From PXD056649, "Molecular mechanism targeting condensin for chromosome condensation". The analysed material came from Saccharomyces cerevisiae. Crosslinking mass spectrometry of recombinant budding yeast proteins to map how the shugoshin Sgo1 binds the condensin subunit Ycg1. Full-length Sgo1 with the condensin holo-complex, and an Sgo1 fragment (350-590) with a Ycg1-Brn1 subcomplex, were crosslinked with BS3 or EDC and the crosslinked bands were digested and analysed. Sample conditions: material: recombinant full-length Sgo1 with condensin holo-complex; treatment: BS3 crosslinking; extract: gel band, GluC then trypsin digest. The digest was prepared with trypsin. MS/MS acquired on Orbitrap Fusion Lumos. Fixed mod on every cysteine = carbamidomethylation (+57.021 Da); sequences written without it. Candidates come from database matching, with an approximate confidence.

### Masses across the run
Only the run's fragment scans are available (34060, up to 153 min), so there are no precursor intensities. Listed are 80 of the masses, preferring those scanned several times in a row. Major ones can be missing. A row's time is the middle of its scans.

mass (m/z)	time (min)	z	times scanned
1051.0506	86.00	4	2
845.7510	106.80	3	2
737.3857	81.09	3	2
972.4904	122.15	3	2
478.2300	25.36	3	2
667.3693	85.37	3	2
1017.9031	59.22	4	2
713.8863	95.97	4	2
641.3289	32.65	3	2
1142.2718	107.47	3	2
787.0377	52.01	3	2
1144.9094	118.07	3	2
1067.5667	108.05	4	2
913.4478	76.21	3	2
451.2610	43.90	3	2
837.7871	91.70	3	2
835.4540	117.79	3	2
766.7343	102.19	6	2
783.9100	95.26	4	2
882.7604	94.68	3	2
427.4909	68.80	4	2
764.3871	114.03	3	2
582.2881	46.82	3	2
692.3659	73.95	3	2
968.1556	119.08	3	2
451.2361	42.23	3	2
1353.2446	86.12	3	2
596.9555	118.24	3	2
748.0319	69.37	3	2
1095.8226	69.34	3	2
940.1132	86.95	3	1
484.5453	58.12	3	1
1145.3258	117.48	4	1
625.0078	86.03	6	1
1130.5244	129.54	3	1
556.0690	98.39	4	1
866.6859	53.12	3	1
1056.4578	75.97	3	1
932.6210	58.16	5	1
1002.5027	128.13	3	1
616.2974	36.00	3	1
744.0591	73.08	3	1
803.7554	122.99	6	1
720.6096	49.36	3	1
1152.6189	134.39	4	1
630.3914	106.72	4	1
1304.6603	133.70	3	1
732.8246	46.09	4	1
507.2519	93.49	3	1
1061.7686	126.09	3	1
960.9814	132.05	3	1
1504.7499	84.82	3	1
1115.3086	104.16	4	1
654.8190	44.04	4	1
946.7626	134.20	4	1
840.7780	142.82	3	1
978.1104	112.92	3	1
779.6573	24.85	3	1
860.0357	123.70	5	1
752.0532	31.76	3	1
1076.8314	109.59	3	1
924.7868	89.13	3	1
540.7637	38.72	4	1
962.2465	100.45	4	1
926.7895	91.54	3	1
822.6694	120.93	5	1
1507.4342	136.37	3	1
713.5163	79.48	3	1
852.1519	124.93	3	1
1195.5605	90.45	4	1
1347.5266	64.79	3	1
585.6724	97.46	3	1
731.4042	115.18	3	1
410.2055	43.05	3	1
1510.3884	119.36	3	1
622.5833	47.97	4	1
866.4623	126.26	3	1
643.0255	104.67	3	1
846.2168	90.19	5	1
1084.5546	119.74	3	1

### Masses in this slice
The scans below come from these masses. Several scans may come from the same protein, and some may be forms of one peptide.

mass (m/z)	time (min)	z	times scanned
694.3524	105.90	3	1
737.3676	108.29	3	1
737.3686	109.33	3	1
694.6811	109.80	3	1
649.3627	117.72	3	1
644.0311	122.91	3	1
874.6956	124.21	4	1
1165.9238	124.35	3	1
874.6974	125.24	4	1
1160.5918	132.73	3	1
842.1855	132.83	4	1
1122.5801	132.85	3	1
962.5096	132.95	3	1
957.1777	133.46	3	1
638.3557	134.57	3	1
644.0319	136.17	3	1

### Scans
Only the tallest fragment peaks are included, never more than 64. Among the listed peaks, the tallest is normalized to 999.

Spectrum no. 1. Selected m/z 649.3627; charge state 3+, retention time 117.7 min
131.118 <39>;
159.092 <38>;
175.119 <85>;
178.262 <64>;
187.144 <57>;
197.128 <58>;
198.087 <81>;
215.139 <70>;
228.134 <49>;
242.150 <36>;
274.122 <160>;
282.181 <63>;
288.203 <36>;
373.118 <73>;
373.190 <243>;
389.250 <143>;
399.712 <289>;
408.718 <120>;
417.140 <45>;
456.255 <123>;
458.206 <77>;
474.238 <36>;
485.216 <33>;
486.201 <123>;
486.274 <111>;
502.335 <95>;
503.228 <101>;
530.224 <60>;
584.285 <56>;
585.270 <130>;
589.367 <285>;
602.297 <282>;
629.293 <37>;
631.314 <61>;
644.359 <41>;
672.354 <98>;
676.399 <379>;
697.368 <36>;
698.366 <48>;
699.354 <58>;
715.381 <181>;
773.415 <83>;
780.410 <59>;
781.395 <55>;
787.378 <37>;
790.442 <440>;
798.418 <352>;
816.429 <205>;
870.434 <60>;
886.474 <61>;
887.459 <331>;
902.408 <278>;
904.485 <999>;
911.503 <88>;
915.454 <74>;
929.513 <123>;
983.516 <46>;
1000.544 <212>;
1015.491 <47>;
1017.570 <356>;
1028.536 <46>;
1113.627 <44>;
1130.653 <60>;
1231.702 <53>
Top hit: QM[+15.9949]NLVITLLNNSSITLR
Confidence in the match: 99%
What each peak is:
131.118 <39> <?>;
159.092 <38> <?>;
175.119 <85> <y1>;
178.262 <64> <?>;
187.144 <57> <int IT-CO>;
197.128 <58> <int IT-H2O>;
198.087 <81> <?>;
215.139 <70> <int IT>;
228.134 <49> <int NL>;
242.150 <36> <?>;
274.122 <160> <?>;
282.181 <63> <?>;
288.203 <36> <y2>;
373.118 <73> <b3-NH3>;
373.190 <243> <?>;
389.250 <143> <y3>;
399.712 <289> <?>;
408.718 <120> <?>;
417.140 <45> <?>;
456.255 <123> <?>;
458.206 <77> <?>;
474.238 <36> <int M[+15.9949]NLV>;
485.216 <33> <b4-H2O>;
486.201 <123> <b4-NH3>;
486.274 <111> <?>;
502.335 <95> <y4>;
503.228 <101> <b4>;
530.224 <60> <?>;
584.285 <56> <b5-H2O>;
585.270 <130> <b5-NH3>;
589.367 <285> <y5>;
602.297 <282> <b5>;
629.293 <37> <?>;
631.314 <61> <?>;
644.359 <41> <?>;
672.354 <98> <?>;
676.399 <379> <y6>;
697.368 <36> <b6-H2O>;
698.366 <48> <?>;
699.354 <58> <?>;
715.381 <181> <b6>;
773.415 <83> <y7-NH3>;
780.410 <59> <?>;
781.395 <55> <?>;
787.378 <37> <?>;
790.442 <440> <y7>;
798.418 <352> <b7-H2O>;
816.429 <205> <b7>;
870.434 <60> <?>;
886.474 <61> <y8-H2O>;
887.459 <331> <y8-NH3>;
902.408 <278> <?>;
904.485 <999> <y8>;
911.503 <88> <b8-H2O>;
915.454 <74> <?>;
929.513 <123> <b8>;
983.516 <46> <?>;
1000.544 <212> <y9-NH3>;
1015.491 <47> <?>;
1017.570 <356> <y9>;
1028.536 <46> <?>;
1113.627 <44> <y10-NH3>;
1130.653 <60> <y10>;
1231.702 <53> <y11>

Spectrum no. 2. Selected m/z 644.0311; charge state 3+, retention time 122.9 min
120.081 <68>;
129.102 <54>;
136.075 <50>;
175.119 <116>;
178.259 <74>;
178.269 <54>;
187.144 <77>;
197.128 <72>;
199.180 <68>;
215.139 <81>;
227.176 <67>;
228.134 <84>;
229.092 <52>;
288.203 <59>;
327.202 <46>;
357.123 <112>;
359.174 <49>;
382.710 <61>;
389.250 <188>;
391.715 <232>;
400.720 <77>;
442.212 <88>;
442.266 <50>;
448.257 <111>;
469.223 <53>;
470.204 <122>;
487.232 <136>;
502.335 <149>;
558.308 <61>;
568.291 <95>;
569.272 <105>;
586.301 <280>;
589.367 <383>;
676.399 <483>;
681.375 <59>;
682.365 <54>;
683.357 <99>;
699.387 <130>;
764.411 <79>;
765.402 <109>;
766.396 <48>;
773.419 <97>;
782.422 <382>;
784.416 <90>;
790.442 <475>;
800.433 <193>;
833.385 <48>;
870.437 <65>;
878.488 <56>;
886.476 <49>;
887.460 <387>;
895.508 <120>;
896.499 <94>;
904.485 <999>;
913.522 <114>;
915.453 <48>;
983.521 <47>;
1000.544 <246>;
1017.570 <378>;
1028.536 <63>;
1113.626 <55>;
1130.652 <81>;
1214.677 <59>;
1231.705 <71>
Compared with scan 1, the neutral mass is about 15.99 Da lighter. Shared peaks include that scan's y4, y5, y6, y7, y8, y9, y10 and y11. Shifted by that mass: that scan's b4 to 487.23, b5 to 586.30, b6 to 699.39, b7 to 800.43, b8 to 913.52.
Top hit: QMNLVITLLNNSSITLR
Confidence in the match: 99%
What each peak is:
120.081 <68> <?>;
129.102 <54> <?>;
136.075 <50> <?>;
175.119 <116> <y1>;
178.259 <74> <?>;
178.269 <54> <?>;
187.144 <77> <int IT-CO>;
197.128 <72> <int IT-H2O>;
199.180 <68> <int LL-CO>;
215.139 <81> <int IT>;
227.176 <67> <int LL>;
228.134 <84> <int NL>;
229.092 <52> <int NN>;
288.203 <59> <y2>;
327.202 <46> <int NLV>;
357.123 <112> <b3-NH3>;
359.174 <49> <int MNL>;
382.710 <61> <?>;
389.250 <188> <y3>;
391.715 <232> <?>;
400.720 <77> <?>;
442.212 <88> <?>;
442.266 <50> <int TLLN>;
448.257 <111> <?>;
469.223 <53> <b4-H2O>;
470.204 <122> <b4-NH3>;
487.232 <136> <b4>;
502.335 <149> <y4>;
558.308 <61> <a5>;
568.291 <95> <b5-H2O>;
569.272 <105> <b5-NH3>;
586.301 <280> <b5>;
589.367 <383> <y5>;
676.399 <483> <y6>;
681.375 <59> <b6-H2O>;
682.365 <54> <b6-NH3>;
683.357 <99> <?>;
699.387 <130> <b6>;
764.411 <79> <?>;
765.402 <109> <?>;
766.396 <48> <?>;
773.419 <97> <y7-NH3>;
782.422 <382> <b7-H2O>;
784.416 <90> <?>;
790.442 <475> <y7>;
800.433 <193> <b7>;
833.385 <48> <?>;
870.437 <65> <?>;
878.488 <56> <?>;
886.476 <49> <y8-H2O>;
887.460 <387> <y8-NH3>;
895.508 <120> <b8-H2O>;
896.499 <94> <b8-NH3>;
904.485 <999> <y8>;
913.522 <114> <b8>;
915.453 <48> <?>;
983.521 <47> <?>;
1000.544 <246> <y9-NH3>;
1017.570 <378> <y9>;
1028.536 <63> <?>;
1113.626 <55> <y10-NH3>;
1130.652 <81> <y10>;
1214.677 <59> <y11-NH3>;
1231.705 <71> <y11>

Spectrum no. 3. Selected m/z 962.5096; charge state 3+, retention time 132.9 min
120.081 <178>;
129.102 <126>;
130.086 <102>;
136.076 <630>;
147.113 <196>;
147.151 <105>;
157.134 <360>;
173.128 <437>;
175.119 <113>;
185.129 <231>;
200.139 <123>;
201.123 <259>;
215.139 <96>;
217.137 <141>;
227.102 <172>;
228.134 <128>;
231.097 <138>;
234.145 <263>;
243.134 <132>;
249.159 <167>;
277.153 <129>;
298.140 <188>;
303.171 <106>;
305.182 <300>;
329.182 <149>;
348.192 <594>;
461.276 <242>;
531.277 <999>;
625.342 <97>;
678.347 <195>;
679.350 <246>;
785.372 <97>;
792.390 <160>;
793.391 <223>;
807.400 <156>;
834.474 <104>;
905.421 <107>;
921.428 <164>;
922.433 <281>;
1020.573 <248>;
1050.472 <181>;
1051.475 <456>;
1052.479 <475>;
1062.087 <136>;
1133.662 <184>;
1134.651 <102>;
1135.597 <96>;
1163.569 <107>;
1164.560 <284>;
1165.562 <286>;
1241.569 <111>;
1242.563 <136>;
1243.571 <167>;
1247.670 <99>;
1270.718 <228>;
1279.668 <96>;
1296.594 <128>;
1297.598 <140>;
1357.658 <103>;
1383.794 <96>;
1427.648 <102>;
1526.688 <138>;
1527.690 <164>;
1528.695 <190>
Top hit: SIQSSLM[+15.9949]TNLTYFLHLSVFNAELLK
Confidence in the match: 90%
What each peak is:
120.081 <178> <imm(F)>;
129.102 <126> <y1-H2O>;
130.086 <102> <y1-NH3>;
136.076 <630> <imm(Y)>;
147.113 <196> <y1>;
147.151 <105> <?>;
157.134 <360> <?>;
173.128 <437> <a2>;
175.119 <113> <?>;
185.129 <231> <?>;
200.139 <123> <?>;
201.123 <259> <b2>;
215.139 <96> <?>;
217.137 <141> <?>;
227.102 <172> <?>;
228.134 <128> <?>;
231.097 <138> <?>;
234.145 <263> <?>;
243.134 <132> <?>;
249.159 <167> <?>;
277.153 <129> <?>;
298.140 <188> <?>;
303.171 <106> <?>;
305.182 <300> <?>;
329.182 <149> <b3>;
348.192 <594> <?>;
461.276 <242> <?>;
531.277 <999> <?>;
625.342 <97> <?>;
678.347 <195> <?>;
679.350 <246> <?>;
785.372 <97> <?>;
792.390 <160> <?>;
793.391 <223> <?>;
807.400 <156> <?>;
834.474 <104> <y7>;
905.421 <107> <?>;
921.428 <164> <?>;
922.433 <281> <?>;
1020.573 <248> <y9>;
1050.472 <181> <?>;
1051.475 <456> <?>;
1052.479 <475> <?>;
1062.087 <136> <y18++>;
1133.662 <184> <y10>;
1134.651 <102> <?>;
1135.597 <96> <y19++>;
1163.569 <107> <?>;
1164.560 <284> <?>;
1165.562 <286> <?>;
1241.569 <111> <?>;
1242.563 <136> <?>;
1243.571 <167> <?>;
1247.670 <99> <?>;
1270.718 <228> <y11>;
1279.668 <96> <?>;
1296.594 <128> <?>;
1297.598 <140> <?>;
1357.658 <103> <?>;
1383.794 <96> <y12>;
1427.648 <102> <?>;
1526.688 <138> <?>;
1527.690 <164> <?>;
1528.695 <190> <?>

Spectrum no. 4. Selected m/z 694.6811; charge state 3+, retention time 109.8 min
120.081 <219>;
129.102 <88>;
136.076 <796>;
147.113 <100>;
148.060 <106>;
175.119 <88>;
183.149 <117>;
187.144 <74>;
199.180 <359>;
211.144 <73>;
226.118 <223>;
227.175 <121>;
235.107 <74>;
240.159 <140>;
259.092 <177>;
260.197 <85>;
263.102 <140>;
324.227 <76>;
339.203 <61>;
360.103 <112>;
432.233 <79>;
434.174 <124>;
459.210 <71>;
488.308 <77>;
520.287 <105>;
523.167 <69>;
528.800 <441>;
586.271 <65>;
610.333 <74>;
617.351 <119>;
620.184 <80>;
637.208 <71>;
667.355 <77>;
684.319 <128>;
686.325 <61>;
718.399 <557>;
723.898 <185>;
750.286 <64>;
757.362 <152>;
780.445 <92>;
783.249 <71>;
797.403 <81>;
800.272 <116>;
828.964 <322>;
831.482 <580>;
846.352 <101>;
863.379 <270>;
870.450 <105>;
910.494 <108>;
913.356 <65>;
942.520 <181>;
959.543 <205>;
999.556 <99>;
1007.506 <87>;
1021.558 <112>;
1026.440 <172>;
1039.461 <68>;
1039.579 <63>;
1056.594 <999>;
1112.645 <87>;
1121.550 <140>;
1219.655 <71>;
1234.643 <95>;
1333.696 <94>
Top hit: LLN[+0.9840]DEYNYPQLTEDILK
Confidence in the match: 95%
What each peak is:
120.081 <219> <?>;
129.102 <88> <y1-H2O>;
136.076 <796> <imm(Y)>;
147.113 <100> <y1>;
148.060 <106> <?>;
175.119 <88> <?>;
183.149 <117> <?>;
187.144 <74> <y3++>;
199.180 <359> <a2>;
211.144 <73> <?>;
226.118 <223> <int PQ>;
227.175 <121> <b2>;
235.107 <74> <?>;
240.159 <140> <?>;
259.092 <177> <?>;
260.197 <85> <y2>;
263.102 <140> <?>;
324.227 <76> <?>;
339.203 <61> <int PQL>;
360.103 <112> <int N[+0.9840]DE>;
432.233 <79> <?>;
434.174 <124> <?>;
459.210 <71> <int LTED>;
488.308 <77> <y4>;
520.287 <105> <y9-NH3++>;
523.167 <69> <int N[+0.9840]DEY>;
528.800 <441> <y9++>;
586.271 <65> <b5>;
610.333 <74> <y10++>;
617.351 <119> <y5>;
620.184 <80> <?>;
637.208 <71> <?>;
667.355 <77> <y11++>;
684.319 <128> <int PQLTED>;
686.325 <61> <?>;
718.399 <557> <y6>;
723.898 <185> <?>;
750.286 <64> <?>;
757.362 <152> <?>;
780.445 <92> <?>;
783.249 <71> <?>;
797.403 <81> <?>;
800.272 <116> <?>;
828.964 <322> <?>;
831.482 <580> <y7>;
846.352 <101> <b7-NH3>;
863.379 <270> <b7>;
870.450 <105> <?>;
910.494 <108> <?>;
913.356 <65> <?>;
942.520 <181> <y8-NH3>;
959.543 <205> <y8>;
999.556 <99> <?>;
1007.506 <87> <?>;
1021.558 <112> <?>;
1026.440 <172> <b8>;
1039.461 <68> <?>;
1039.579 <63> <?>;
1056.594 <999> <y9>;
1112.645 <87> <?>;
1121.550 <140> <?>;
1219.655 <71> <y10>;
1234.643 <95> <?>;
1333.696 <94> <y11>

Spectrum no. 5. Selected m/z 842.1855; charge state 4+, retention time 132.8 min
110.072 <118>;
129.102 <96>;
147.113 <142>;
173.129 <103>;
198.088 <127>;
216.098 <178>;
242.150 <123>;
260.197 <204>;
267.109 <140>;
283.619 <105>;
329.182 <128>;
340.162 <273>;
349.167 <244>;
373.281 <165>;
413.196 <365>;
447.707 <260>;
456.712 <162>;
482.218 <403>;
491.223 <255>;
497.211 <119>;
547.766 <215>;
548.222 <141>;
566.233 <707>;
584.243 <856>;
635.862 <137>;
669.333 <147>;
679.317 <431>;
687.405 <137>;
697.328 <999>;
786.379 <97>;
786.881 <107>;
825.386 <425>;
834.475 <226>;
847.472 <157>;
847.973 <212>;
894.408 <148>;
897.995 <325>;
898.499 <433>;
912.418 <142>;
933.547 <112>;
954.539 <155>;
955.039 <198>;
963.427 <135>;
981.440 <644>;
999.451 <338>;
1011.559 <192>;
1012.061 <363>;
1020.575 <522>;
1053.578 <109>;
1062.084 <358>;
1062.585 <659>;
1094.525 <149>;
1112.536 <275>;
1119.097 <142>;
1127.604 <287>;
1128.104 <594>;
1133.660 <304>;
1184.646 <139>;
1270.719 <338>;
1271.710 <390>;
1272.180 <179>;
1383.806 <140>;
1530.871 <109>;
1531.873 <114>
Compared with scan 3, the neutral mass is about 480.21 Da heavier. Shared peaks include that scan's y1, y7, y9, y10, y11, y12 and y18++.
Top hit: HGQSSSIQSSLMTNLTYFLHLSVFNAELLK
Confidence in the match: 99%
What each peak is:
110.072 <118> <imm(H)>;
129.102 <96> <y1-H2O>;
147.113 <142> <y1>;
173.129 <103> <?>;
198.088 <127> <int QS-H2O>;
216.098 <178> <int QS>;
242.150 <123> <int IQ>;
260.197 <204> <y2>;
267.109 <140> <?>;
283.619 <105> <b6-H2O++>;
329.182 <128> <int SIQ>;
340.162 <273> <b7-H2O++>;
349.167 <244> <b7++>;
373.281 <165> <y3>;
413.196 <365> <b8++>;
447.707 <260> <b9-H2O++>;
456.712 <162> <b9++>;
482.218 <403> <?>;
491.223 <255> <b10-H2O++>;
497.211 <119> <b5>;
547.766 <215> <b11-H2O++>;
548.222 <141> <?>;
566.233 <707> <b6-H2O>;
584.243 <856> <b6>;
635.862 <137> <y11++>;
669.333 <147> <a7>;
679.317 <431> <b7-H2O>;
687.405 <137> <y6>;
697.328 <999> <b7>;
786.379 <97> <b15++>;
786.881 <107> <b15++ 13C>;
825.386 <425> <b8>;
834.475 <226> <y7>;
847.472 <157> <y14++>;
847.973 <212> <y14++ 13C>;
894.408 <148> <b9-H2O>;
897.995 <325> <y15++>;
898.499 <433> <y15++ 13C>;
912.418 <142> <b9>;
933.547 <112> <y8>;
954.539 <155> <y16++>;
955.039 <198> <y16++ 13C>;
963.427 <135> <?>;
981.440 <644> <b10-H2O>;
999.451 <338> <b10>;
1011.559 <192> <y17++>;
1012.061 <363> <y17++ 13C>;
1020.575 <522> <y9>;
1053.578 <109> <y18-NH3++>;
1062.084 <358> <y18++>;
1062.585 <659> <y18++ 13C>;
1094.525 <149> <b11-H2O>;
1112.536 <275> <b11>;
1119.097 <142> <y19-NH3++>;
1127.604 <287> <y19++>;
1128.104 <594> <y19++ 13C>;
1133.660 <304> <y10>;
1184.646 <139> <?>;
1270.719 <338> <y11>;
1271.710 <390> <?>;
1272.180 <179> <?>;
1383.806 <140> <y12>;
1530.871 <109> <y13>;
1531.873 <114> <y13 13C>

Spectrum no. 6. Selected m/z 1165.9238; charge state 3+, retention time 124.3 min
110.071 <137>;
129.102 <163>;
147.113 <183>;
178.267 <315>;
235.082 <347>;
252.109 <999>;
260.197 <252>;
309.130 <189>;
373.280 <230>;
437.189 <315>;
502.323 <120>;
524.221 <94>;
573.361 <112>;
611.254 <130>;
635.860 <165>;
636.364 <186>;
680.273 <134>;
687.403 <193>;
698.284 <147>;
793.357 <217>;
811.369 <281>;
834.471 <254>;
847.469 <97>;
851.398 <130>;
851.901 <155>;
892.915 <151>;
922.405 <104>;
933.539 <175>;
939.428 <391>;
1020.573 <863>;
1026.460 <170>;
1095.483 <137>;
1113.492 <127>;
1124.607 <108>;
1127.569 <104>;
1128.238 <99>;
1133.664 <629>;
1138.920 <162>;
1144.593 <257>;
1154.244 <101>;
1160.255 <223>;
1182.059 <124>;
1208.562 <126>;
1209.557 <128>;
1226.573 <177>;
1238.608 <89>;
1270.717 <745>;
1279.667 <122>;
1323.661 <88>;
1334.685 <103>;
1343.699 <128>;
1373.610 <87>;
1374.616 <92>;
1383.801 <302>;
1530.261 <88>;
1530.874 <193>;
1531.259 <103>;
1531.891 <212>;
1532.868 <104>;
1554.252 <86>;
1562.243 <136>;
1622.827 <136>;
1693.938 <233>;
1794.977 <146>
Relative to scan 3, the neutral mass is about 610.24 Da heavier. The peaks in common include that scan's y1, y7, y9, y10, y11 and y12. Moved by the same mass: scan 3's b2 to 811.37 (b8 here), b3 to 939.43 (b9 here).
Top hit: NHGQSSSIQSSLM[+15.9949]TNLTYFLHLSVFNAELLK
Confidence in the match: 99%
What each peak is:
110.071 <137> <imm(H)>;
129.102 <163> <y1-H2O>;
147.113 <183> <y1>;
178.267 <315> <?>;
235.082 <347> <b2-NH3>;
252.109 <999> <b2>;
260.197 <252> <y2>;
309.130 <189> <b3>;
373.280 <230> <y3>;
437.189 <315> <b4>;
502.323 <120> <y4>;
524.221 <94> <b5>;
573.361 <112> <y5>;
611.254 <130> <b6>;
635.860 <165> <y11++>;
636.364 <186> <y11++ 13C>;
680.273 <134> <b7-H2O>;
687.403 <193> <y6>;
698.284 <147> <b7>;
793.357 <217> <b8-H2O>;
811.369 <281> <b8>;
834.471 <254> <y7>;
847.469 <97> <y14++>;
851.398 <130> <b16++>;
851.901 <155> <b16++ 13C>;
892.915 <151> <b17-H2O++>;
922.405 <104> <b9-NH3>;
933.539 <175> <y8>;
939.428 <391> <b9>;
1020.573 <863> <y9>;
1026.460 <170> <b10>;
1095.483 <137> <b11-H2O>;
1113.492 <127> <b11>;
1124.607 <108> <?>;
1127.569 <104> <?>;
1128.238 <99> <?>;
1133.664 <629> <y10>;
1138.920 <162> <?>;
1144.593 <257> <parent-CH4SO+++>;
1154.244 <101> <?>;
1160.255 <223> <parent-NH3+++>;
1182.059 <124> <b21++>;
1208.562 <126> <b12-H2O>;
1209.557 <128> <b12-NH3>;
1226.573 <177> <b12>;
1238.608 <89> <b22++>;
1270.717 <745> <y11>;
1279.667 <122> <?>;
1323.661 <88> <?>;
1334.685 <103> <y23-NH3++>;
1343.699 <128> <?>;
1373.610 <87> <b13>;
1374.616 <92> <b13 13C>;
1383.801 <302> <y12>;
1530.261 <88> <?>;
1530.874 <193> <y13>;
1531.259 <103> <?>;
1531.891 <212> <y13 13C>;
1532.868 <104> <?>;
1554.252 <86> <?>;
1562.243 <136> <b28++>;
1622.827 <136> <y29++>;
1693.938 <233> <y14>;
1794.977 <146> <y15>

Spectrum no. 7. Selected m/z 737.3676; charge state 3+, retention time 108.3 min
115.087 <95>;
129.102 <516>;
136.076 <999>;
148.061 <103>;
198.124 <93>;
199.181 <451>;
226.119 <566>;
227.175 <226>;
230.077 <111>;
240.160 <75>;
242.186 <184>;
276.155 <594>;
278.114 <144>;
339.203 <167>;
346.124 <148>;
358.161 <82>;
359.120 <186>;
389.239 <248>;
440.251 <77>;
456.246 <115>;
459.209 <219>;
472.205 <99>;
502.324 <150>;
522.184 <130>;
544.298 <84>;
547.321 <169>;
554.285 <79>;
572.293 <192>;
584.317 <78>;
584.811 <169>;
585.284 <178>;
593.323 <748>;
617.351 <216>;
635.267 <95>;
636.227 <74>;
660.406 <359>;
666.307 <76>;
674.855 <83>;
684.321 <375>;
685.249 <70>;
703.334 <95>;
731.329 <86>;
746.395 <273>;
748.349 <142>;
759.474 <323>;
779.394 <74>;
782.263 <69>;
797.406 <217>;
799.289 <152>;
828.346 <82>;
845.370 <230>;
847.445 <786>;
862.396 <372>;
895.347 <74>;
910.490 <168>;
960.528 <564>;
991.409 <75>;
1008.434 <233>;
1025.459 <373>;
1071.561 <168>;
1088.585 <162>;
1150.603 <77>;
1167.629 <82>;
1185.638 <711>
Top hit: LLNDEYNYPQLTEDILKE
Confidence in the match: 99%
What each peak is:
115.087 <95> <?>;
129.102 <516> <?>;
136.076 <999> <imm(Y)>;
148.061 <103> <y1>;
198.124 <93> <int PQ-CO>;
199.181 <451> <a2>;
226.119 <566> <int PQ>;
227.175 <226> <b2>;
230.077 <111> <int ND>;
240.160 <75> <?>;
242.186 <184> <int LK>;
276.155 <594> <y2>;
278.114 <144> <int YN>;
339.203 <167> <int PQL>;
346.124 <148> <int TED>;
358.161 <82> <int EDI>;
359.120 <186> <int NDE>;
389.239 <248> <y3>;
440.251 <77> <int PQLT>;
456.246 <115> <b4>;
459.209 <219> <int LTED>;
472.205 <99> <int LNDE>;
502.324 <150> <y4>;
522.184 <130> <int NDEY>;
544.298 <84> <?>;
547.321 <169> <?>;
554.285 <79> <?>;
572.293 <192> <?>;
584.317 <78> <y10-H2O++>;
584.811 <169> <y10-NH3++>;
585.284 <178> <b5>;
593.323 <748> <y10++>;
617.351 <216> <y5>;
635.267 <95> <?>;
636.227 <74> <?>;
660.406 <359> <?>;
666.307 <76> <?>;
674.855 <83> <y11++>;
684.321 <375> <int PQLTED>;
685.249 <70> <?>;
703.334 <95> <?>;
731.329 <86> <b6-NH3>;
746.395 <273> <y6>;
748.349 <142> <b6>;
759.474 <323> <?>;
779.394 <74> <?>;
782.263 <69> <?>;
797.406 <217> <?>;
799.289 <152> <?>;
828.346 <82> <?>;
845.370 <230> <b7-NH3>;
847.445 <786> <y7>;
862.396 <372> <b7>;
895.347 <74> <?>;
910.490 <168> <?>;
960.528 <564> <y8>;
991.409 <75> <?>;
1008.434 <233> <b8-NH3>;
1025.459 <373> <b8>;
1071.561 <168> <y9-NH3>;
1088.585 <162> <y9>;
1150.603 <77> <?>;
1167.629 <82> <y10-H2O>;
1185.638 <711> <y10>

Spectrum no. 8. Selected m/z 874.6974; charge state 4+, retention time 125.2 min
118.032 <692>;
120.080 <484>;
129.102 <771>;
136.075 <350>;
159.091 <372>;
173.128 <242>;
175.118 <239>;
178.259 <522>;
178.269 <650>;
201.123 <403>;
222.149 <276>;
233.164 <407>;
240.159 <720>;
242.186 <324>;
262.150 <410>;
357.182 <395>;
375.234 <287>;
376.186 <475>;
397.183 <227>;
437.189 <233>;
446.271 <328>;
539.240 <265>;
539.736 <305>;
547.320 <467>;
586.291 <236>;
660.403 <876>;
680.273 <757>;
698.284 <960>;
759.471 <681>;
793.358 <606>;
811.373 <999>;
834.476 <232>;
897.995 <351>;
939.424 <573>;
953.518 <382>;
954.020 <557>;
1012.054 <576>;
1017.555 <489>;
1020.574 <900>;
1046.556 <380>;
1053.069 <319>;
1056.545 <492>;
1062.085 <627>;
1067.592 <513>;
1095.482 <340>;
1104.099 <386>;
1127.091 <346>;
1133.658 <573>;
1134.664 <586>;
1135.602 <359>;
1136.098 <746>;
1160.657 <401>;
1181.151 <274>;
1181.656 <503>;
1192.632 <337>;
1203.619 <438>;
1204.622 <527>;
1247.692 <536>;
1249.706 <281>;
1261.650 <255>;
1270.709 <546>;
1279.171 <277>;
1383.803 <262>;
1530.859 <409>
Same neutral mass as scan 6, in a different charge state. Recurring here: that scan's b8, b9, y7, y9, y10, y11, y12 and y13.
Top hit: NHGQSSSIQSSLM[+15.9949]TNLTYFLHLSVFNAELLK
Confidence in the match: 90%
What each peak is:
118.032 <692> <?>;
120.080 <484> <imm(F)>;
129.102 <771> <y1-H2O>;
136.075 <350> <imm(Y)>;
159.091 <372> <?>;
173.128 <242> <?>;
175.118 <239> <?>;
178.259 <522> <?>;
178.269 <650> <?>;
201.123 <403> <?>;
222.149 <276> <?>;
233.164 <407> <?>;
240.159 <720> <?>;
242.186 <324> <y2-H2O>;
262.150 <410> <?>;
357.182 <395> <?>;
375.234 <287> <?>;
376.186 <475> <?>;
397.183 <227> <b8-H2O++>;
437.189 <233> <b4>;
446.271 <328> <?>;
539.240 <265> <?>;
539.736 <305> <?>;
547.320 <467> <?>;
586.291 <236> <?>;
660.403 <876> <?>;
680.273 <757> <b7-H2O>;
698.284 <960> <b7>;
759.471 <681> <?>;
793.358 <606> <b8-H2O>;
811.373 <999> <b8>;
834.476 <232> <y7>;
897.995 <351> <y15++>;
939.424 <573> <b9>;
953.518 <382> <?>;
954.020 <557> <?>;
1012.054 <576> <?>;
1017.555 <489> <?>;
1020.574 <900> <y9>;
1046.556 <380> <?>;
1053.069 <319> <y18-H2O++>;
1056.545 <492> <?>;
1062.085 <627> <y18++>;
1067.592 <513> <?>;
1095.482 <340> <b11-H2O>;
1104.099 <386> <?>;
1127.091 <346> <y19-NH3++>;
1133.658 <573> <y10>;
1134.664 <586> <y10 13C>;
1135.602 <359> <y19++>;
1136.098 <746> <y19++ 13C>;
1160.657 <401> <?>;
1181.151 <274> <?>;
1181.656 <503> <?>;
1192.632 <337> <?>;
1203.619 <438> <?>;
1204.622 <527> <?>;
1247.692 <536> <?>;
1249.706 <281> <?>;
1261.650 <255> <?>;
1270.709 <546> <y11>;
1279.171 <277> <y22++>;
1383.803 <262> <y12>;
1530.859 <409> <y13>

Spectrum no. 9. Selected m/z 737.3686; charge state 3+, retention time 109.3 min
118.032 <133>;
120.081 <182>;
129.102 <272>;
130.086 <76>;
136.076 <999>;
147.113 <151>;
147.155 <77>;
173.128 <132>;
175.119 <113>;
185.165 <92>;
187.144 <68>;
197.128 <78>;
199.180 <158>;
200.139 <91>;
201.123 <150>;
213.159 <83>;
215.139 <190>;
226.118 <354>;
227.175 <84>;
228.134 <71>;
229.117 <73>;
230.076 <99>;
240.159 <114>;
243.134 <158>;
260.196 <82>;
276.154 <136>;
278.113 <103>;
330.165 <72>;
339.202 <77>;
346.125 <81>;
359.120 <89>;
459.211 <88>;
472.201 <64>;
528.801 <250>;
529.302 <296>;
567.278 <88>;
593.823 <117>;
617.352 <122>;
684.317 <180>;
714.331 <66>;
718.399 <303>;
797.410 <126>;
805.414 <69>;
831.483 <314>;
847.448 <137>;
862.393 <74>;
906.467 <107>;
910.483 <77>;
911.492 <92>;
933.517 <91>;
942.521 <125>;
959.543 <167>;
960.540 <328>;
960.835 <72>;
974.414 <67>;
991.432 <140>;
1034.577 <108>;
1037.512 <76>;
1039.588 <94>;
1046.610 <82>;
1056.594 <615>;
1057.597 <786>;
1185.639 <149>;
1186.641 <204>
Same precursor as scan 7. Recurring here: scan 7's b2, b7, y2, y5, y7, y8 and y10.
Top hit: LLNDEYNYPQLTEDILKE
Confidence in the match: 90%
What each peak is:
118.032 <133> <?>;
120.081 <182> <?>;
129.102 <272> <?>;
130.086 <76> <?>;
136.076 <999> <imm(Y)>;
147.113 <151> <?>;
147.155 <77> <?>;
173.128 <132> <?>;
175.119 <113> <?>;
185.165 <92> <?>;
187.144 <68> <?>;
197.128 <78> <?>;
199.180 <158> <a2>;
200.139 <91> <?>;
201.123 <150> <?>;
213.159 <83> <?>;
215.139 <190> <?>;
226.118 <354> <?>;
227.175 <84> <b2>;
228.134 <71> <?>;
229.117 <73> <?>;
230.076 <99> <?>;
240.159 <114> <?>;
243.134 <158> <?>;
260.196 <82> <?>;
276.154 <136> <y2>;
278.113 <103> <?>;
330.165 <72> <?>;
339.202 <77> <int PQL>;
346.125 <81> <int TED>;
359.120 <89> <int NDE>;
459.211 <88> <int LTED>;
472.201 <64> <int LNDE>;
528.801 <250> <?>;
529.302 <296> <?>;
567.278 <88> <b5-H2O>;
593.823 <117> <?>;
617.352 <122> <y5>;
684.317 <180> <int PQLTED>;
714.331 <66> <?>;
718.399 <303> <?>;
797.410 <126> <?>;
805.414 <69> <?>;
831.483 <314> <?>;
847.448 <137> <y7>;
862.393 <74> <b7>;
906.467 <107> <?>;
910.483 <77> <?>;
911.492 <92> <?>;
933.517 <91> <?>;
942.521 <125> <y8-H2O>;
959.543 <167> <?>;
960.540 <328> <y8>;
960.835 <72> <?>;
974.414 <67> <?>;
991.432 <140> <?>;
1034.577 <108> <?>;
1037.512 <76> <?>;
1039.588 <94> <?>;
1046.610 <82> <?>;
1056.594 <615> <?>;
1057.597 <786> <?>;
1185.639 <149> <y10>;
1186.641 <204> <y10 13C>

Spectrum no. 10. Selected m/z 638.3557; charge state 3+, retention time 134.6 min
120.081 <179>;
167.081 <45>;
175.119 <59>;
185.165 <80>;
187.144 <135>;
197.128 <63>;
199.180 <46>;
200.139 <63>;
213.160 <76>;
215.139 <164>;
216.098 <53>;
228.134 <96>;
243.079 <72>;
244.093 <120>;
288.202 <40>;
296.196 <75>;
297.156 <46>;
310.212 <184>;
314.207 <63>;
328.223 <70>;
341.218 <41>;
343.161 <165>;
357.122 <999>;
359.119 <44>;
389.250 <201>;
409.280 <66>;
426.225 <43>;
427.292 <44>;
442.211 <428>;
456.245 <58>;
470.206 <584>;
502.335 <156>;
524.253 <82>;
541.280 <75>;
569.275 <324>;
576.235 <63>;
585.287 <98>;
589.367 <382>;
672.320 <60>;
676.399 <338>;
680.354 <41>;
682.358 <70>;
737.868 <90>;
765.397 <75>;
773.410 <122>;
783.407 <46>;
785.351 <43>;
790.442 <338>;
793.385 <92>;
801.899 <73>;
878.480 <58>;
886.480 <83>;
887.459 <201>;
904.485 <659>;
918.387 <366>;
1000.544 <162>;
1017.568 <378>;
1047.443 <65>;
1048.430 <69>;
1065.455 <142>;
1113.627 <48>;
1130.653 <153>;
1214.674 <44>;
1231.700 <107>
Against scan 2, the neutral mass is about 17.03 Da lighter. The peaks in common include scan 2's y4, y5, y6, y7, y8, y9, y10 and y11. Shifted by that mass: that scan's b4 to 470.21, b5 to 569.28, b6 to 682.36, b7 to 783.41.
Top hit: [-17.0265]-QMNLVITLLNNSSITLR
Confidence in the match: 99%
What each peak is:
120.081 <179> <?>;
167.081 <45> <?>;
175.119 <59> <y1>;
185.165 <80> <int LV-CO>;
187.144 <135> <int IT-CO>;
197.128 <63> <int IT-H2O>;
199.180 <46> <?>;
200.139 <63> <int NL-CO>;
213.160 <76> <int LV>;
215.139 <164> <int IT>;
216.098 <53> <?>;
228.134 <96> <int NL>;
243.079 <72> <b2>;
244.093 <120> <?>;
288.202 <40> <y2>;
296.196 <75> <int VIT-H2O>;
297.156 <46> <?>;
310.212 <184> <int ITL-H2O>;
314.207 <63> <int VIT>;
328.223 <70> <int ITL>;
341.218 <41> <int LLN>;
343.161 <165> <?>;
357.122 <999> <b3>;
359.119 <44> <?>;
389.250 <201> <y3>;
409.280 <66> <?>;
426.225 <43> <?>;
427.292 <44> <int LVIT>;
442.211 <428> <a4>;
456.245 <58> <?>;
470.206 <584> <b4>;
502.335 <156> <y4>;
524.253 <82> <?>;
541.280 <75> <a5>;
569.275 <324> <b5>;
576.235 <63> <?>;
585.287 <98> <?>;
589.367 <382> <y5>;
672.320 <60> <?>;
676.399 <338> <y6>;
680.354 <41> <?>;
682.358 <70> <b6>;
737.868 <90> <?>;
765.397 <75> <b7-H2O>;
773.410 <122> <y7-NH3>;
783.407 <46> <b7>;
785.351 <43> <?>;
790.442 <338> <y7>;
793.385 <92> <?>;
801.899 <73> <?>;
878.480 <58> <b8-H2O>;
886.480 <83> <y8-H2O>;
887.459 <201> <y8-NH3>;
904.485 <659> <y8>;
918.387 <366> <?>;
1000.544 <162> <y9-NH3>;
1017.568 <378> <y9>;
1047.443 <65> <?>;
1048.430 <69> <?>;
1065.455 <142> <?>;
1113.627 <48> <y10-NH3>;
1130.653 <153> <y10>;
1214.674 <44> <y11-NH3>;
1231.700 <107> <y11>

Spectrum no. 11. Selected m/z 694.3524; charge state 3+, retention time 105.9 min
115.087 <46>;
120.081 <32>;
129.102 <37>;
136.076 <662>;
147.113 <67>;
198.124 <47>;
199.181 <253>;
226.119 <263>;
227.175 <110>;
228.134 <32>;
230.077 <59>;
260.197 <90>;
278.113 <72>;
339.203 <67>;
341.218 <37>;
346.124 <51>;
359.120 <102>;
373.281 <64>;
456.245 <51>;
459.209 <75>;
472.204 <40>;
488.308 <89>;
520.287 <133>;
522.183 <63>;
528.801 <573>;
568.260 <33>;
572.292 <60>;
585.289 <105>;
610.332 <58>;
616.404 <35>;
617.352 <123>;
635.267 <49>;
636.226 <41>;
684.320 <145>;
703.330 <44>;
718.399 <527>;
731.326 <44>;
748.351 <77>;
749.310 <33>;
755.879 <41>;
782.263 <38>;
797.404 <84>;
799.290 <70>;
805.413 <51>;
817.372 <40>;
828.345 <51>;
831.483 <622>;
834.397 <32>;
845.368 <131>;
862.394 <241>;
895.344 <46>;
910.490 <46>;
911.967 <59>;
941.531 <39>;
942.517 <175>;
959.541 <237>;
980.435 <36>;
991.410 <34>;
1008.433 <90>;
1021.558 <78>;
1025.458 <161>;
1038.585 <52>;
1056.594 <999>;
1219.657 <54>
Relative to scan 4, this peptide measures about 0.99 Da lighter. The peaks in common include that scan's y5, y6, y7, y8, y9, y9++, y10 and y10++. Shifted by that mass: scan 4's b5 to 585.29, b7 to 862.39, b8 to 1025.46.
Top hit: LLNDEYNYPQLTEDILK
Confidence in the match: 99%
What each peak is:
115.087 <46> <?>;
120.081 <32> <?>;
129.102 <37> <y1-H2O>;
136.076 <662> <imm(Y)>;
147.113 <67> <y1>;
198.124 <47> <int PQ-CO>;
199.181 <253> <a2>;
226.119 <263> <int PQ>;
227.175 <110> <b2>;
228.134 <32> <int LN>;
230.077 <59> <int ND>;
260.197 <90> <y2>;
278.113 <72> <int YN>;
339.203 <67> <int PQL>;
341.218 <37> <b3>;
346.124 <51> <int TED>;
359.120 <102> <int NDE>;
373.281 <64> <y3>;
456.245 <51> <b4>;
459.209 <75> <int LTED>;
472.204 <40> <int LNDE>;
488.308 <89> <y4>;
520.287 <133> <y9-NH3++>;
522.183 <63> <int NDEY>;
528.801 <573> <y9++>;
568.260 <33> <b5-NH3>;
572.292 <60> <?>;
585.289 <105> <b5>;
610.332 <58> <y10++>;
616.404 <35> <?>;
617.352 <123> <y5>;
635.267 <49> <?>;
636.226 <41> <?>;
684.320 <145> <int PQLTED>;
703.330 <44> <?>;
718.399 <527> <y6>;
731.326 <44> <b6-NH3>;
748.351 <77> <b6>;
749.310 <33> <?>;
755.879 <41> <?>;
782.263 <38> <?>;
797.404 <84> <?>;
799.290 <70> <?>;
805.413 <51> <?>;
817.372 <40> <?>;
828.345 <51> <?>;
831.483 <622> <y7>;
834.397 <32> <a7>;
845.368 <131> <b7-NH3>;
862.394 <241> <b7>;
895.344 <46> <?>;
910.490 <46> <?>;
911.967 <59> <?>;
941.531 <39> <y8-H2O>;
942.517 <175> <y8-NH3>;
959.541 <237> <y8>;
980.435 <36> <?>;
991.410 <34> <?>;
1008.433 <90> <b8-NH3>;
1021.558 <78> <?>;
1025.458 <161> <b8>;
1038.585 <52> <y9-H2O>;
1056.594 <999> <y9>;
1219.657 <54> <y10>

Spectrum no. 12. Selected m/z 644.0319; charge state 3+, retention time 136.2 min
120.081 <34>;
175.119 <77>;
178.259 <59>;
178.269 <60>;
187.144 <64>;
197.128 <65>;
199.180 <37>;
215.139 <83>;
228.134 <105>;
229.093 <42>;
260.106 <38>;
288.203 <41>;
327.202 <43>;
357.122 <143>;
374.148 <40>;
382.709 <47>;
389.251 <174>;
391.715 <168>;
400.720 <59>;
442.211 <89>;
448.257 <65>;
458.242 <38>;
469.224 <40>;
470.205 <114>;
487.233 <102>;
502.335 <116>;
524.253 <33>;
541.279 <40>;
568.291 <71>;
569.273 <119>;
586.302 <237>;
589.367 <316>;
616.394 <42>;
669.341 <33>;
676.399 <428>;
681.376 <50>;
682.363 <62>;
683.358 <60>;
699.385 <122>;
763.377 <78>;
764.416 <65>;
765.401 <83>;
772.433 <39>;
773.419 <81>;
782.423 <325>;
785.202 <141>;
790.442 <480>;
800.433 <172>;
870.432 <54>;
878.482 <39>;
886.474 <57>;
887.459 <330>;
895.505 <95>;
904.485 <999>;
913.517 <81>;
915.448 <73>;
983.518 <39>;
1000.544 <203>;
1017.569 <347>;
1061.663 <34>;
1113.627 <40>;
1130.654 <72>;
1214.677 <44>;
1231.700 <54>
The same precursor as scan 2, but 13 min later. The peaks in common include scan 2's y4, y5, y6, y7, y8, y9, y10 and y11.
Top hit: QMNLVITLLNNSSITLR
Confidence in the match: 99%
What each peak is:
120.081 <34> <?>;
175.119 <77> <y1>;
178.259 <59> <?>;
178.269 <60> <?>;
187.144 <64> <int IT-CO>;
197.128 <65> <int IT-H2O>;
199.180 <37> <?>;
215.139 <83> <int IT>;
228.134 <105> <int NL>;
229.093 <42> <int NN>;
260.106 <38> <b2>;
288.203 <41> <y2>;
327.202 <43> <int NLV>;
357.122 <143> <b3-NH3>;
374.148 <40> <b3>;
382.709 <47> <?>;
389.251 <174> <y3>;
391.715 <168> <?>;
400.720 <59> <?>;
442.211 <89> <?>;
448.257 <65> <?>;
458.242 <38> <int MNLV>;
469.224 <40> <b4-H2O>;
470.205 <114> <b4-NH3>;
487.233 <102> <b4>;
502.335 <116> <y4>;
524.253 <33> <?>;
541.279 <40> <?>;
568.291 <71> <b5-H2O>;
569.273 <119> <b5-NH3>;
586.302 <237> <b5>;
589.367 <316> <y5>;
616.394 <42> <?>;
669.341 <33> <?>;
676.399 <428> <y6>;
681.376 <50> <b6-H2O>;
682.363 <62> <b6-NH3>;
683.358 <60> <?>;
699.385 <122> <b6>;
763.377 <78> <?>;
764.416 <65> <?>;
765.401 <83> <?>;
772.433 <39> <y7-H2O>;
773.419 <81> <y7-NH3>;
782.423 <325> <b7-H2O>;
785.202 <141> <?>;
790.442 <480> <y7>;
800.433 <172> <b7>;
870.432 <54> <?>;
878.482 <39> <?>;
886.474 <57> <y8-H2O>;
887.459 <330> <y8-NH3>;
895.505 <95> <b8-H2O>;
904.485 <999> <y8>;
913.517 <81> <b8>;
915.448 <73> <?>;
983.518 <39> <?>;
1000.544 <203> <y9-NH3>;
1017.569 <347> <y9>;
1061.663 <34> <?>;
1113.627 <40> <y10-NH3>;
1130.654 <72> <y10>;
1214.677 <44> <y11-NH3>;
1231.700 <54> <y11>

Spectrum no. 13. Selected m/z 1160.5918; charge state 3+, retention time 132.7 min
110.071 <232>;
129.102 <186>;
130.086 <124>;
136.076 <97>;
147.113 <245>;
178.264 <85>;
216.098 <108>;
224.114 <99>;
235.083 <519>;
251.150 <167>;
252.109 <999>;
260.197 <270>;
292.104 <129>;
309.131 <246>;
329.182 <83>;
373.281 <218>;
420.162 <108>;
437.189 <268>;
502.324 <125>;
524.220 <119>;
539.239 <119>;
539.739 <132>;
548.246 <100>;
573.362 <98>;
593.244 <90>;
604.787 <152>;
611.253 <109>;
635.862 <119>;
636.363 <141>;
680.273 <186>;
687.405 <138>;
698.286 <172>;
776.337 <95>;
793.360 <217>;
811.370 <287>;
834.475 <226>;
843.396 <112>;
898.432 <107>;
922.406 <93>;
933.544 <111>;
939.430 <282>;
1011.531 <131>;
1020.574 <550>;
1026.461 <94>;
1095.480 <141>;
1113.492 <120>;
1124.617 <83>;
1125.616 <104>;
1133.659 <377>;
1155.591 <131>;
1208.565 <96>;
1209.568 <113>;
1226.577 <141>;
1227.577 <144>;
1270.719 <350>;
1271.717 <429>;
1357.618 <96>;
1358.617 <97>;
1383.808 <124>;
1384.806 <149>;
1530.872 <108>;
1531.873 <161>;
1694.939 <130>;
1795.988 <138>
Relative to scan 6, the neutral mass is about 16.00 Da lighter. Recurring here: scan 6's y7, y8, y9, y10, y11, y11++, y12 and y13. Moved by the same mass, divided by the ion's charge: scan 6's b13 to 1357.62, b16++ to 843.40.
Top hit: NHGQSSSIQSSLMTNLTYFLHLSVFNAELLK
Confidence in the match: 99%
What each peak is:
110.071 <232> <imm(H)>;
129.102 <186> <y1-H2O>;
130.086 <124> <y1-NH3>;
136.076 <97> <imm(Y)>;
147.113 <245> <y1>;
178.264 <85> <?>;
216.098 <108> <int QS>;
224.114 <99> <a2>;
235.083 <519> <b2-NH3>;
251.150 <167> <int LH>;
252.109 <999> <b2>;
260.197 <270> <y2>;
292.104 <129> <b3-NH3>;
309.131 <246> <b3>;
329.182 <83> <int SIQ>;
373.281 <218> <y3>;
420.162 <108> <b4-NH3>;
437.189 <268> <b4>;
502.324 <125> <y4>;
524.220 <119> <b5>;
539.239 <119> <?>;
539.739 <132> <?>;
548.246 <100> <b11-H2O++>;
573.362 <98> <y5>;
593.244 <90> <b6-H2O>;
604.787 <152> <b12-H2O++>;
611.253 <109> <b6>;
635.862 <119> <y11++>;
636.363 <141> <y11++ 13C>;
680.273 <186> <b7-H2O>;
687.405 <138> <y6>;
698.286 <172> <b7>;
776.337 <95> <?>;
793.360 <217> <b8-H2O>;
811.370 <287> <b8>;
834.475 <226> <y7>;
843.396 <112> <b16++>;
898.432 <107> <?>;
922.406 <93> <b9-NH3>;
933.544 <111> <y8>;
939.430 <282> <b9>;
1011.531 <131> <?>;
1020.574 <550> <y9>;
1026.461 <94> <b10>;
1095.480 <141> <b11-H2O>;
1113.492 <120> <b11>;
1124.617 <83> <?>;
1125.616 <104> <?>;
1133.659 <377> <y10>;
1155.591 <131> <?>;
1208.565 <96> <b12-H2O>;
1209.568 <113> <b12-H2O 13C>;
1226.577 <141> <b12>;
1227.577 <144> <b12 13C>;
1270.719 <350> <y11>;
1271.717 <429> <y11 13C>;
1357.618 <96> <b13>;
1358.617 <97> <b13 13C>;
1383.808 <124> <y12>;
1384.806 <149> <y12 13C>;
1530.872 <108> <y13>;
1531.873 <161> <y13 13C>;
1694.939 <130> <?>;
1795.988 <138> <?>

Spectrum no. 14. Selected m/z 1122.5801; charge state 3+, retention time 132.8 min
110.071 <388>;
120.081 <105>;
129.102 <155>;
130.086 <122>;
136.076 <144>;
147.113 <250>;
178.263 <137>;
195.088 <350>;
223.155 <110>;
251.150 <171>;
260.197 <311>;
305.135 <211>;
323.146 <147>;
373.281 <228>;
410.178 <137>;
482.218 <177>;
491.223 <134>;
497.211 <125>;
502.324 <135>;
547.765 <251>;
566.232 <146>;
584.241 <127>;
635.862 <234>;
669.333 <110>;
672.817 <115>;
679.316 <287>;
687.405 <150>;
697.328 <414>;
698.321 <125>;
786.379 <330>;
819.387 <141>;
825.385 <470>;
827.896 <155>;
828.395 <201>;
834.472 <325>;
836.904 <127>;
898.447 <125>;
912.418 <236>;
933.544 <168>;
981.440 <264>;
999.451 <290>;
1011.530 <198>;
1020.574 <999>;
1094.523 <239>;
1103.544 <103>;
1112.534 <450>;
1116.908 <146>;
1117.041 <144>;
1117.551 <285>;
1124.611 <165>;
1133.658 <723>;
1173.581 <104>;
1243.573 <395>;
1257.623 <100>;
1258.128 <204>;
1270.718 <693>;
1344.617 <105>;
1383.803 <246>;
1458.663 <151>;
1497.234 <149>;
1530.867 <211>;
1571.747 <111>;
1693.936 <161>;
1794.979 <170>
The same neutral mass as scan 5, in a different charge state and at about the same time. Shared peaks include scan 5's y7, y8, y9, y10, y11, y11++, y12 and y13.
Top hit: HGQSSSIQSSLMTNLTYFLHLSVFNAELLK
Confidence in the match: 99%
What each peak is:
110.071 <388> <imm(H)>;
120.081 <105> <imm(F)>;
129.102 <155> <y1-H2O>;
130.086 <122> <y1-NH3>;
136.076 <144> <imm(Y)>;
147.113 <250> <y1>;
178.263 <137> <?>;
195.088 <350> <b2>;
223.155 <110> <int LH-CO>;
251.150 <171> <int LH>;
260.197 <311> <y2>;
305.135 <211> <b3-H2O>;
323.146 <147> <b3>;
373.281 <228> <y3>;
410.178 <137> <b4>;
482.218 <177> <?>;
491.223 <134> <b10-H2O++>;
497.211 <125> <b5>;
502.324 <135> <y4>;
547.765 <251> <b11-H2O++>;
566.232 <146> <b6-H2O>;
584.241 <127> <b6>;
635.862 <234> <y11++>;
669.333 <110> <a7>;
672.817 <115> <b13++>;
679.316 <287> <b7-H2O>;
687.405 <150> <y6>;
697.328 <414> <b7>;
698.321 <125> <?>;
786.379 <330> <b15++>;
819.387 <141> <?>;
825.385 <470> <b8>;
827.896 <155> <b16-H2O++>;
828.395 <201> <b16-NH3++>;
834.472 <325> <y7>;
836.904 <127> <b16++>;
898.447 <125> <?>;
912.418 <236> <b9>;
933.544 <168> <y8>;
981.440 <264> <b10-H2O>;
999.451 <290> <b10>;
1011.530 <198> <?>;
1020.574 <999> <y9>;
1094.523 <239> <b11-H2O>;
1103.544 <103> <?>;
1112.534 <450> <b11>;
1116.908 <146> <parent-NH3+++>;
1117.041 <144> <b20++>;
1117.551 <285> <b20++ 13C>;
1124.611 <165> <?>;
1133.658 <723> <y10>;
1173.581 <104> <b21++>;
1243.573 <395> <b12>;
1257.623 <100> <b23-H2O++>;
1258.128 <204> <b23-NH3++>;
1270.718 <693> <y11>;
1344.617 <105> <b13>;
1383.803 <246> <y12>;
1458.663 <151> <b14>;
1497.234 <149> <b27++>;
1530.867 <211> <y13>;
1571.747 <111> <b15>;
1693.936 <161> <y14>;
1794.979 <170> <y15>

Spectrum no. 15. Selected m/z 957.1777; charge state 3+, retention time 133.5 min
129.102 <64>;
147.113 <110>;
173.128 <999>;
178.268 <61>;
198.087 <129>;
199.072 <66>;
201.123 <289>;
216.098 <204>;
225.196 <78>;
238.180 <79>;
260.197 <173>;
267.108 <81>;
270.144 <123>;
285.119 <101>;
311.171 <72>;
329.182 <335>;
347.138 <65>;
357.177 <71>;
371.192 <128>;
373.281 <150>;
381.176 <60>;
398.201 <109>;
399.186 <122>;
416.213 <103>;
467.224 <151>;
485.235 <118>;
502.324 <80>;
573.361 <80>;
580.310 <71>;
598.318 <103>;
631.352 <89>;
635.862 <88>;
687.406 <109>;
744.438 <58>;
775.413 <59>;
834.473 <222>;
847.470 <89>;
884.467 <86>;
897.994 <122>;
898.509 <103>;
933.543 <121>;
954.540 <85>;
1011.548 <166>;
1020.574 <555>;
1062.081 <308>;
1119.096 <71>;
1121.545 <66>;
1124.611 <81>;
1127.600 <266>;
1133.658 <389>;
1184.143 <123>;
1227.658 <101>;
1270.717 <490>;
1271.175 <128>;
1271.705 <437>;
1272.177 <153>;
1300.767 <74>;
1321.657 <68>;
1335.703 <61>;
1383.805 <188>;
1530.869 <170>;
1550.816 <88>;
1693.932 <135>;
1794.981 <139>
Compared with scan 3, the neutral mass is about 16.00 Da lighter. Shared peaks include scan 3's b3, y1, y7, y9, y10, y11, y12 and y18++. Shifted by that mass, divided by the ion's charge: that scan's y19++ to 1127.60.
Top hit: SIQSSLMTNLTYFLHLSVFNAELLK
Confidence in the match: 99%
What each peak is:
129.102 <64> <y1-H2O>;
147.113 <110> <y1>;
173.128 <999> <a2>;
178.268 <61> <?>;
198.087 <129> <int QS-H2O>;
199.072 <66> <?>;
201.123 <289> <b2>;
216.098 <204> <int QS>;
225.196 <78> <?>;
238.180 <79> <?>;
260.197 <173> <y2>;
267.108 <81> <?>;
270.144 <123> <?>;
285.119 <101> <?>;
311.171 <72> <b3-H2O>;
329.182 <335> <b3>;
347.138 <65> <int MTN>;
357.177 <71> <?>;
371.192 <128> <?>;
373.281 <150> <y3>;
381.176 <60> <?>;
398.201 <109> <b4-H2O>;
399.186 <122> <b4-NH3>;
416.213 <103> <b4>;
467.224 <151> <?>;
485.235 <118> <b5-H2O>;
502.324 <80> <y4>;
573.361 <80> <y5>;
580.310 <71> <?>;
598.318 <103> <b6-H2O>;
631.352 <89> <?>;
635.862 <88> <y11++>;
687.406 <109> <y6>;
744.438 <58> <?>;
775.413 <59> <?>;
834.473 <222> <y7>;
847.470 <89> <y14++>;
884.467 <86> <?>;
897.994 <122> <y15++>;
898.509 <103> <?>;
933.543 <121> <y8>;
954.540 <85> <y16++>;
1011.548 <166> <y17++>;
1020.574 <555> <y9>;
1062.081 <308> <y18++>;
1119.096 <71> <y19-NH3++>;
1121.545 <66> <?>;
1124.611 <81> <?>;
1127.600 <266> <y19++>;
1133.658 <389> <y10>;
1184.143 <123> <y20++>;
1227.658 <101> <y21++>;
1270.717 <490> <y11>;
1271.175 <128> <y22++>;
1271.705 <437> <?>;
1272.177 <153> <?>;
1300.767 <74> <?>;
1321.657 <68> <b12-H2O>;
1335.703 <61> <?>;
1383.805 <188> <y12>;
1530.869 <170> <y13>;
1550.816 <88> <?>;
1693.932 <135> <y14>;
1794.981 <139> <y15>

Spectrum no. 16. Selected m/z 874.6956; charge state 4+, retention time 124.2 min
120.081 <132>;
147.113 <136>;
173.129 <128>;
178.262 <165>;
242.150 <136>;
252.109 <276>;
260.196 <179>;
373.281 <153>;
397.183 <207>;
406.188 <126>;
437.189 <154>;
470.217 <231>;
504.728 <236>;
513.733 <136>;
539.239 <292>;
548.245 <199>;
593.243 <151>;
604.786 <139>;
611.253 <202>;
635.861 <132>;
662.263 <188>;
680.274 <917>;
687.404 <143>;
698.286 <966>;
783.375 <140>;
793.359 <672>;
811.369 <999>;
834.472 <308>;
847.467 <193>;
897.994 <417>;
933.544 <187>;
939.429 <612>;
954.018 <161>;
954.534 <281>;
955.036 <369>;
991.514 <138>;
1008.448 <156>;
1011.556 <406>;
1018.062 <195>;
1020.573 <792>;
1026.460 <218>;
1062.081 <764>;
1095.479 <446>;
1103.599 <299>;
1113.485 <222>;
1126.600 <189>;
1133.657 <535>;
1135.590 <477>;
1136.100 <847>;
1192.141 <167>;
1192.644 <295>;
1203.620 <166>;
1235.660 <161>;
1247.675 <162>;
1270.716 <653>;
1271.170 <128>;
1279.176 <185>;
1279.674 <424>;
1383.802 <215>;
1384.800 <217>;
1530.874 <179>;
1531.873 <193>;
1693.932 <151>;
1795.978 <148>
The same neutral mass as scan 6, at another charge and at about the same time. The peaks in common include scan 6's y9, y10, y11, y11++, y12, y13, y14 and y14++.
Top hit: NHGQSSSIQSSLM[+15.9949]TNLTYFLHLSVFNAELLK
Confidence in the match: 99%
What each peak is:
120.081 <132> <imm(F)>;
147.113 <136> <y1>;
173.129 <128> <?>;
178.262 <165> <?>;
242.150 <136> <int IQ>;
252.109 <276> <b2>;
260.196 <179> <y2>;
373.281 <153> <y3>;
397.183 <207> <b8-H2O++>;
406.188 <126> <b8++>;
437.189 <154> <b4>;
470.217 <231> <b9++>;
504.728 <236> <b10-H2O++>;
513.733 <136> <b10++>;
539.239 <292> <?>;
548.245 <199> <b11-H2O++>;
593.243 <151> <b6-H2O>;
604.786 <139> <b12-H2O++>;
611.253 <202> <b6>;
635.861 <132> <y11++>;
662.263 <188> <?>;
680.274 <917> <b7-H2O>;
687.404 <143> <y6>;
698.286 <966> <b7>;
783.375 <140> <a8>;
793.359 <672> <b8-H2O>;
811.369 <999> <b8>;
834.472 <308> <y7>;
847.467 <193> <y14++>;
897.994 <417> <y15++>;
933.544 <187> <y8>;
939.429 <612> <b9>;
954.018 <161> <?>;
954.534 <281> <y16++>;
955.036 <369> <y16++ 13C>;
991.514 <138> <y26+++>;
1008.448 <156> <b10-H2O>;
1011.556 <406> <y17++>;
1018.062 <195> <?>;
1020.573 <792> <y9>;
1026.460 <218> <b10>;
1062.081 <764> <y18++>;
1095.479 <446> <b11-H2O>;
1103.599 <299> <y19-CH4SO++>;
1113.485 <222> <b11>;
1126.600 <189> <y19-H2O++>;
1133.657 <535> <y10>;
1135.590 <477> <y19++>;
1136.100 <847> <y19++ 13C>;
1192.141 <167> <y20++>;
1192.644 <295> <y20++ 13C>;
1203.620 <166> <?>;
1235.660 <161> <y21++>;
1247.675 <162> <?>;
1270.716 <653> <y11>;
1271.170 <128> <?>;
1279.176 <185> <y22++>;
1279.674 <424> <y22++ 13C>;
1383.802 <215> <y12>;
1384.800 <217> <y12 13C>;
1530.874 <179> <y13>;
1531.873 <193> <y13 13C>;
1693.932 <151> <y14>;
1795.978 <148> <?>

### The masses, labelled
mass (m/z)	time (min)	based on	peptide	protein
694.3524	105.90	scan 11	LLNDEYNYPQLTEDILK	YCS4
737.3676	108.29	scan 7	LLNDEYNYPQLTEDILKE	YCS4
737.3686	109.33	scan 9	LLNDEYNYPQLTEDILKE	YCS4
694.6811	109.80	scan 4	LLN[+0.9840]DEYNYPQLTEDILK	YCS4
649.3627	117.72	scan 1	QM[+15.9949]NLVITLLNNSSITLR	YCS4
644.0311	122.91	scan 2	QMNLVITLLNNSSITLR	YCS4
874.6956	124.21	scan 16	NHGQSSSIQSSLM[+15.9949]TNLTYFLHLSVFNAELLK	YCS4
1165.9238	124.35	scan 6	NHGQSSSIQSSLM[+15.9949]TNLTYFLHLSVFNAELLK	YCS4
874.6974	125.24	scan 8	NHGQSSSIQSSLM[+15.9949]TNLTYFLHLSVFNAELLK	YCS4
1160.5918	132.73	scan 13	NHGQSSSIQSSLMTNLTYFLHLSVFNAELLK	YCS4
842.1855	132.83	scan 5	HGQSSSIQSSLMTNLTYFLHLSVFNAELLK	YCS4
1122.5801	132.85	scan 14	HGQSSSIQSSLMTNLTYFLHLSVFNAELLK	YCS4
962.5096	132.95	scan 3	SIQSSLM[+15.9949]TNLTYFLHLSVFNAELLK	YCS4
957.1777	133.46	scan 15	SIQSSLMTNLTYFLHLSVFNAELLK	YCS4
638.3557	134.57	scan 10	[-17.0265]-QMNLVITLLNNSSITLR	YCS4
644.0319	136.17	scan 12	QMNLVITLLNNSSITLR	YCS4

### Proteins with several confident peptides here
- Scans 1, 2, 3, 4, 5, 6, 7, 8, 9, 10, 11, 12, 13, 14, 15 and 16: 6 peptides of Condensin complex subunit 1 (YCS4, Q06156). These scans cover residues 229-277 and 312-328 of its 1176 residues.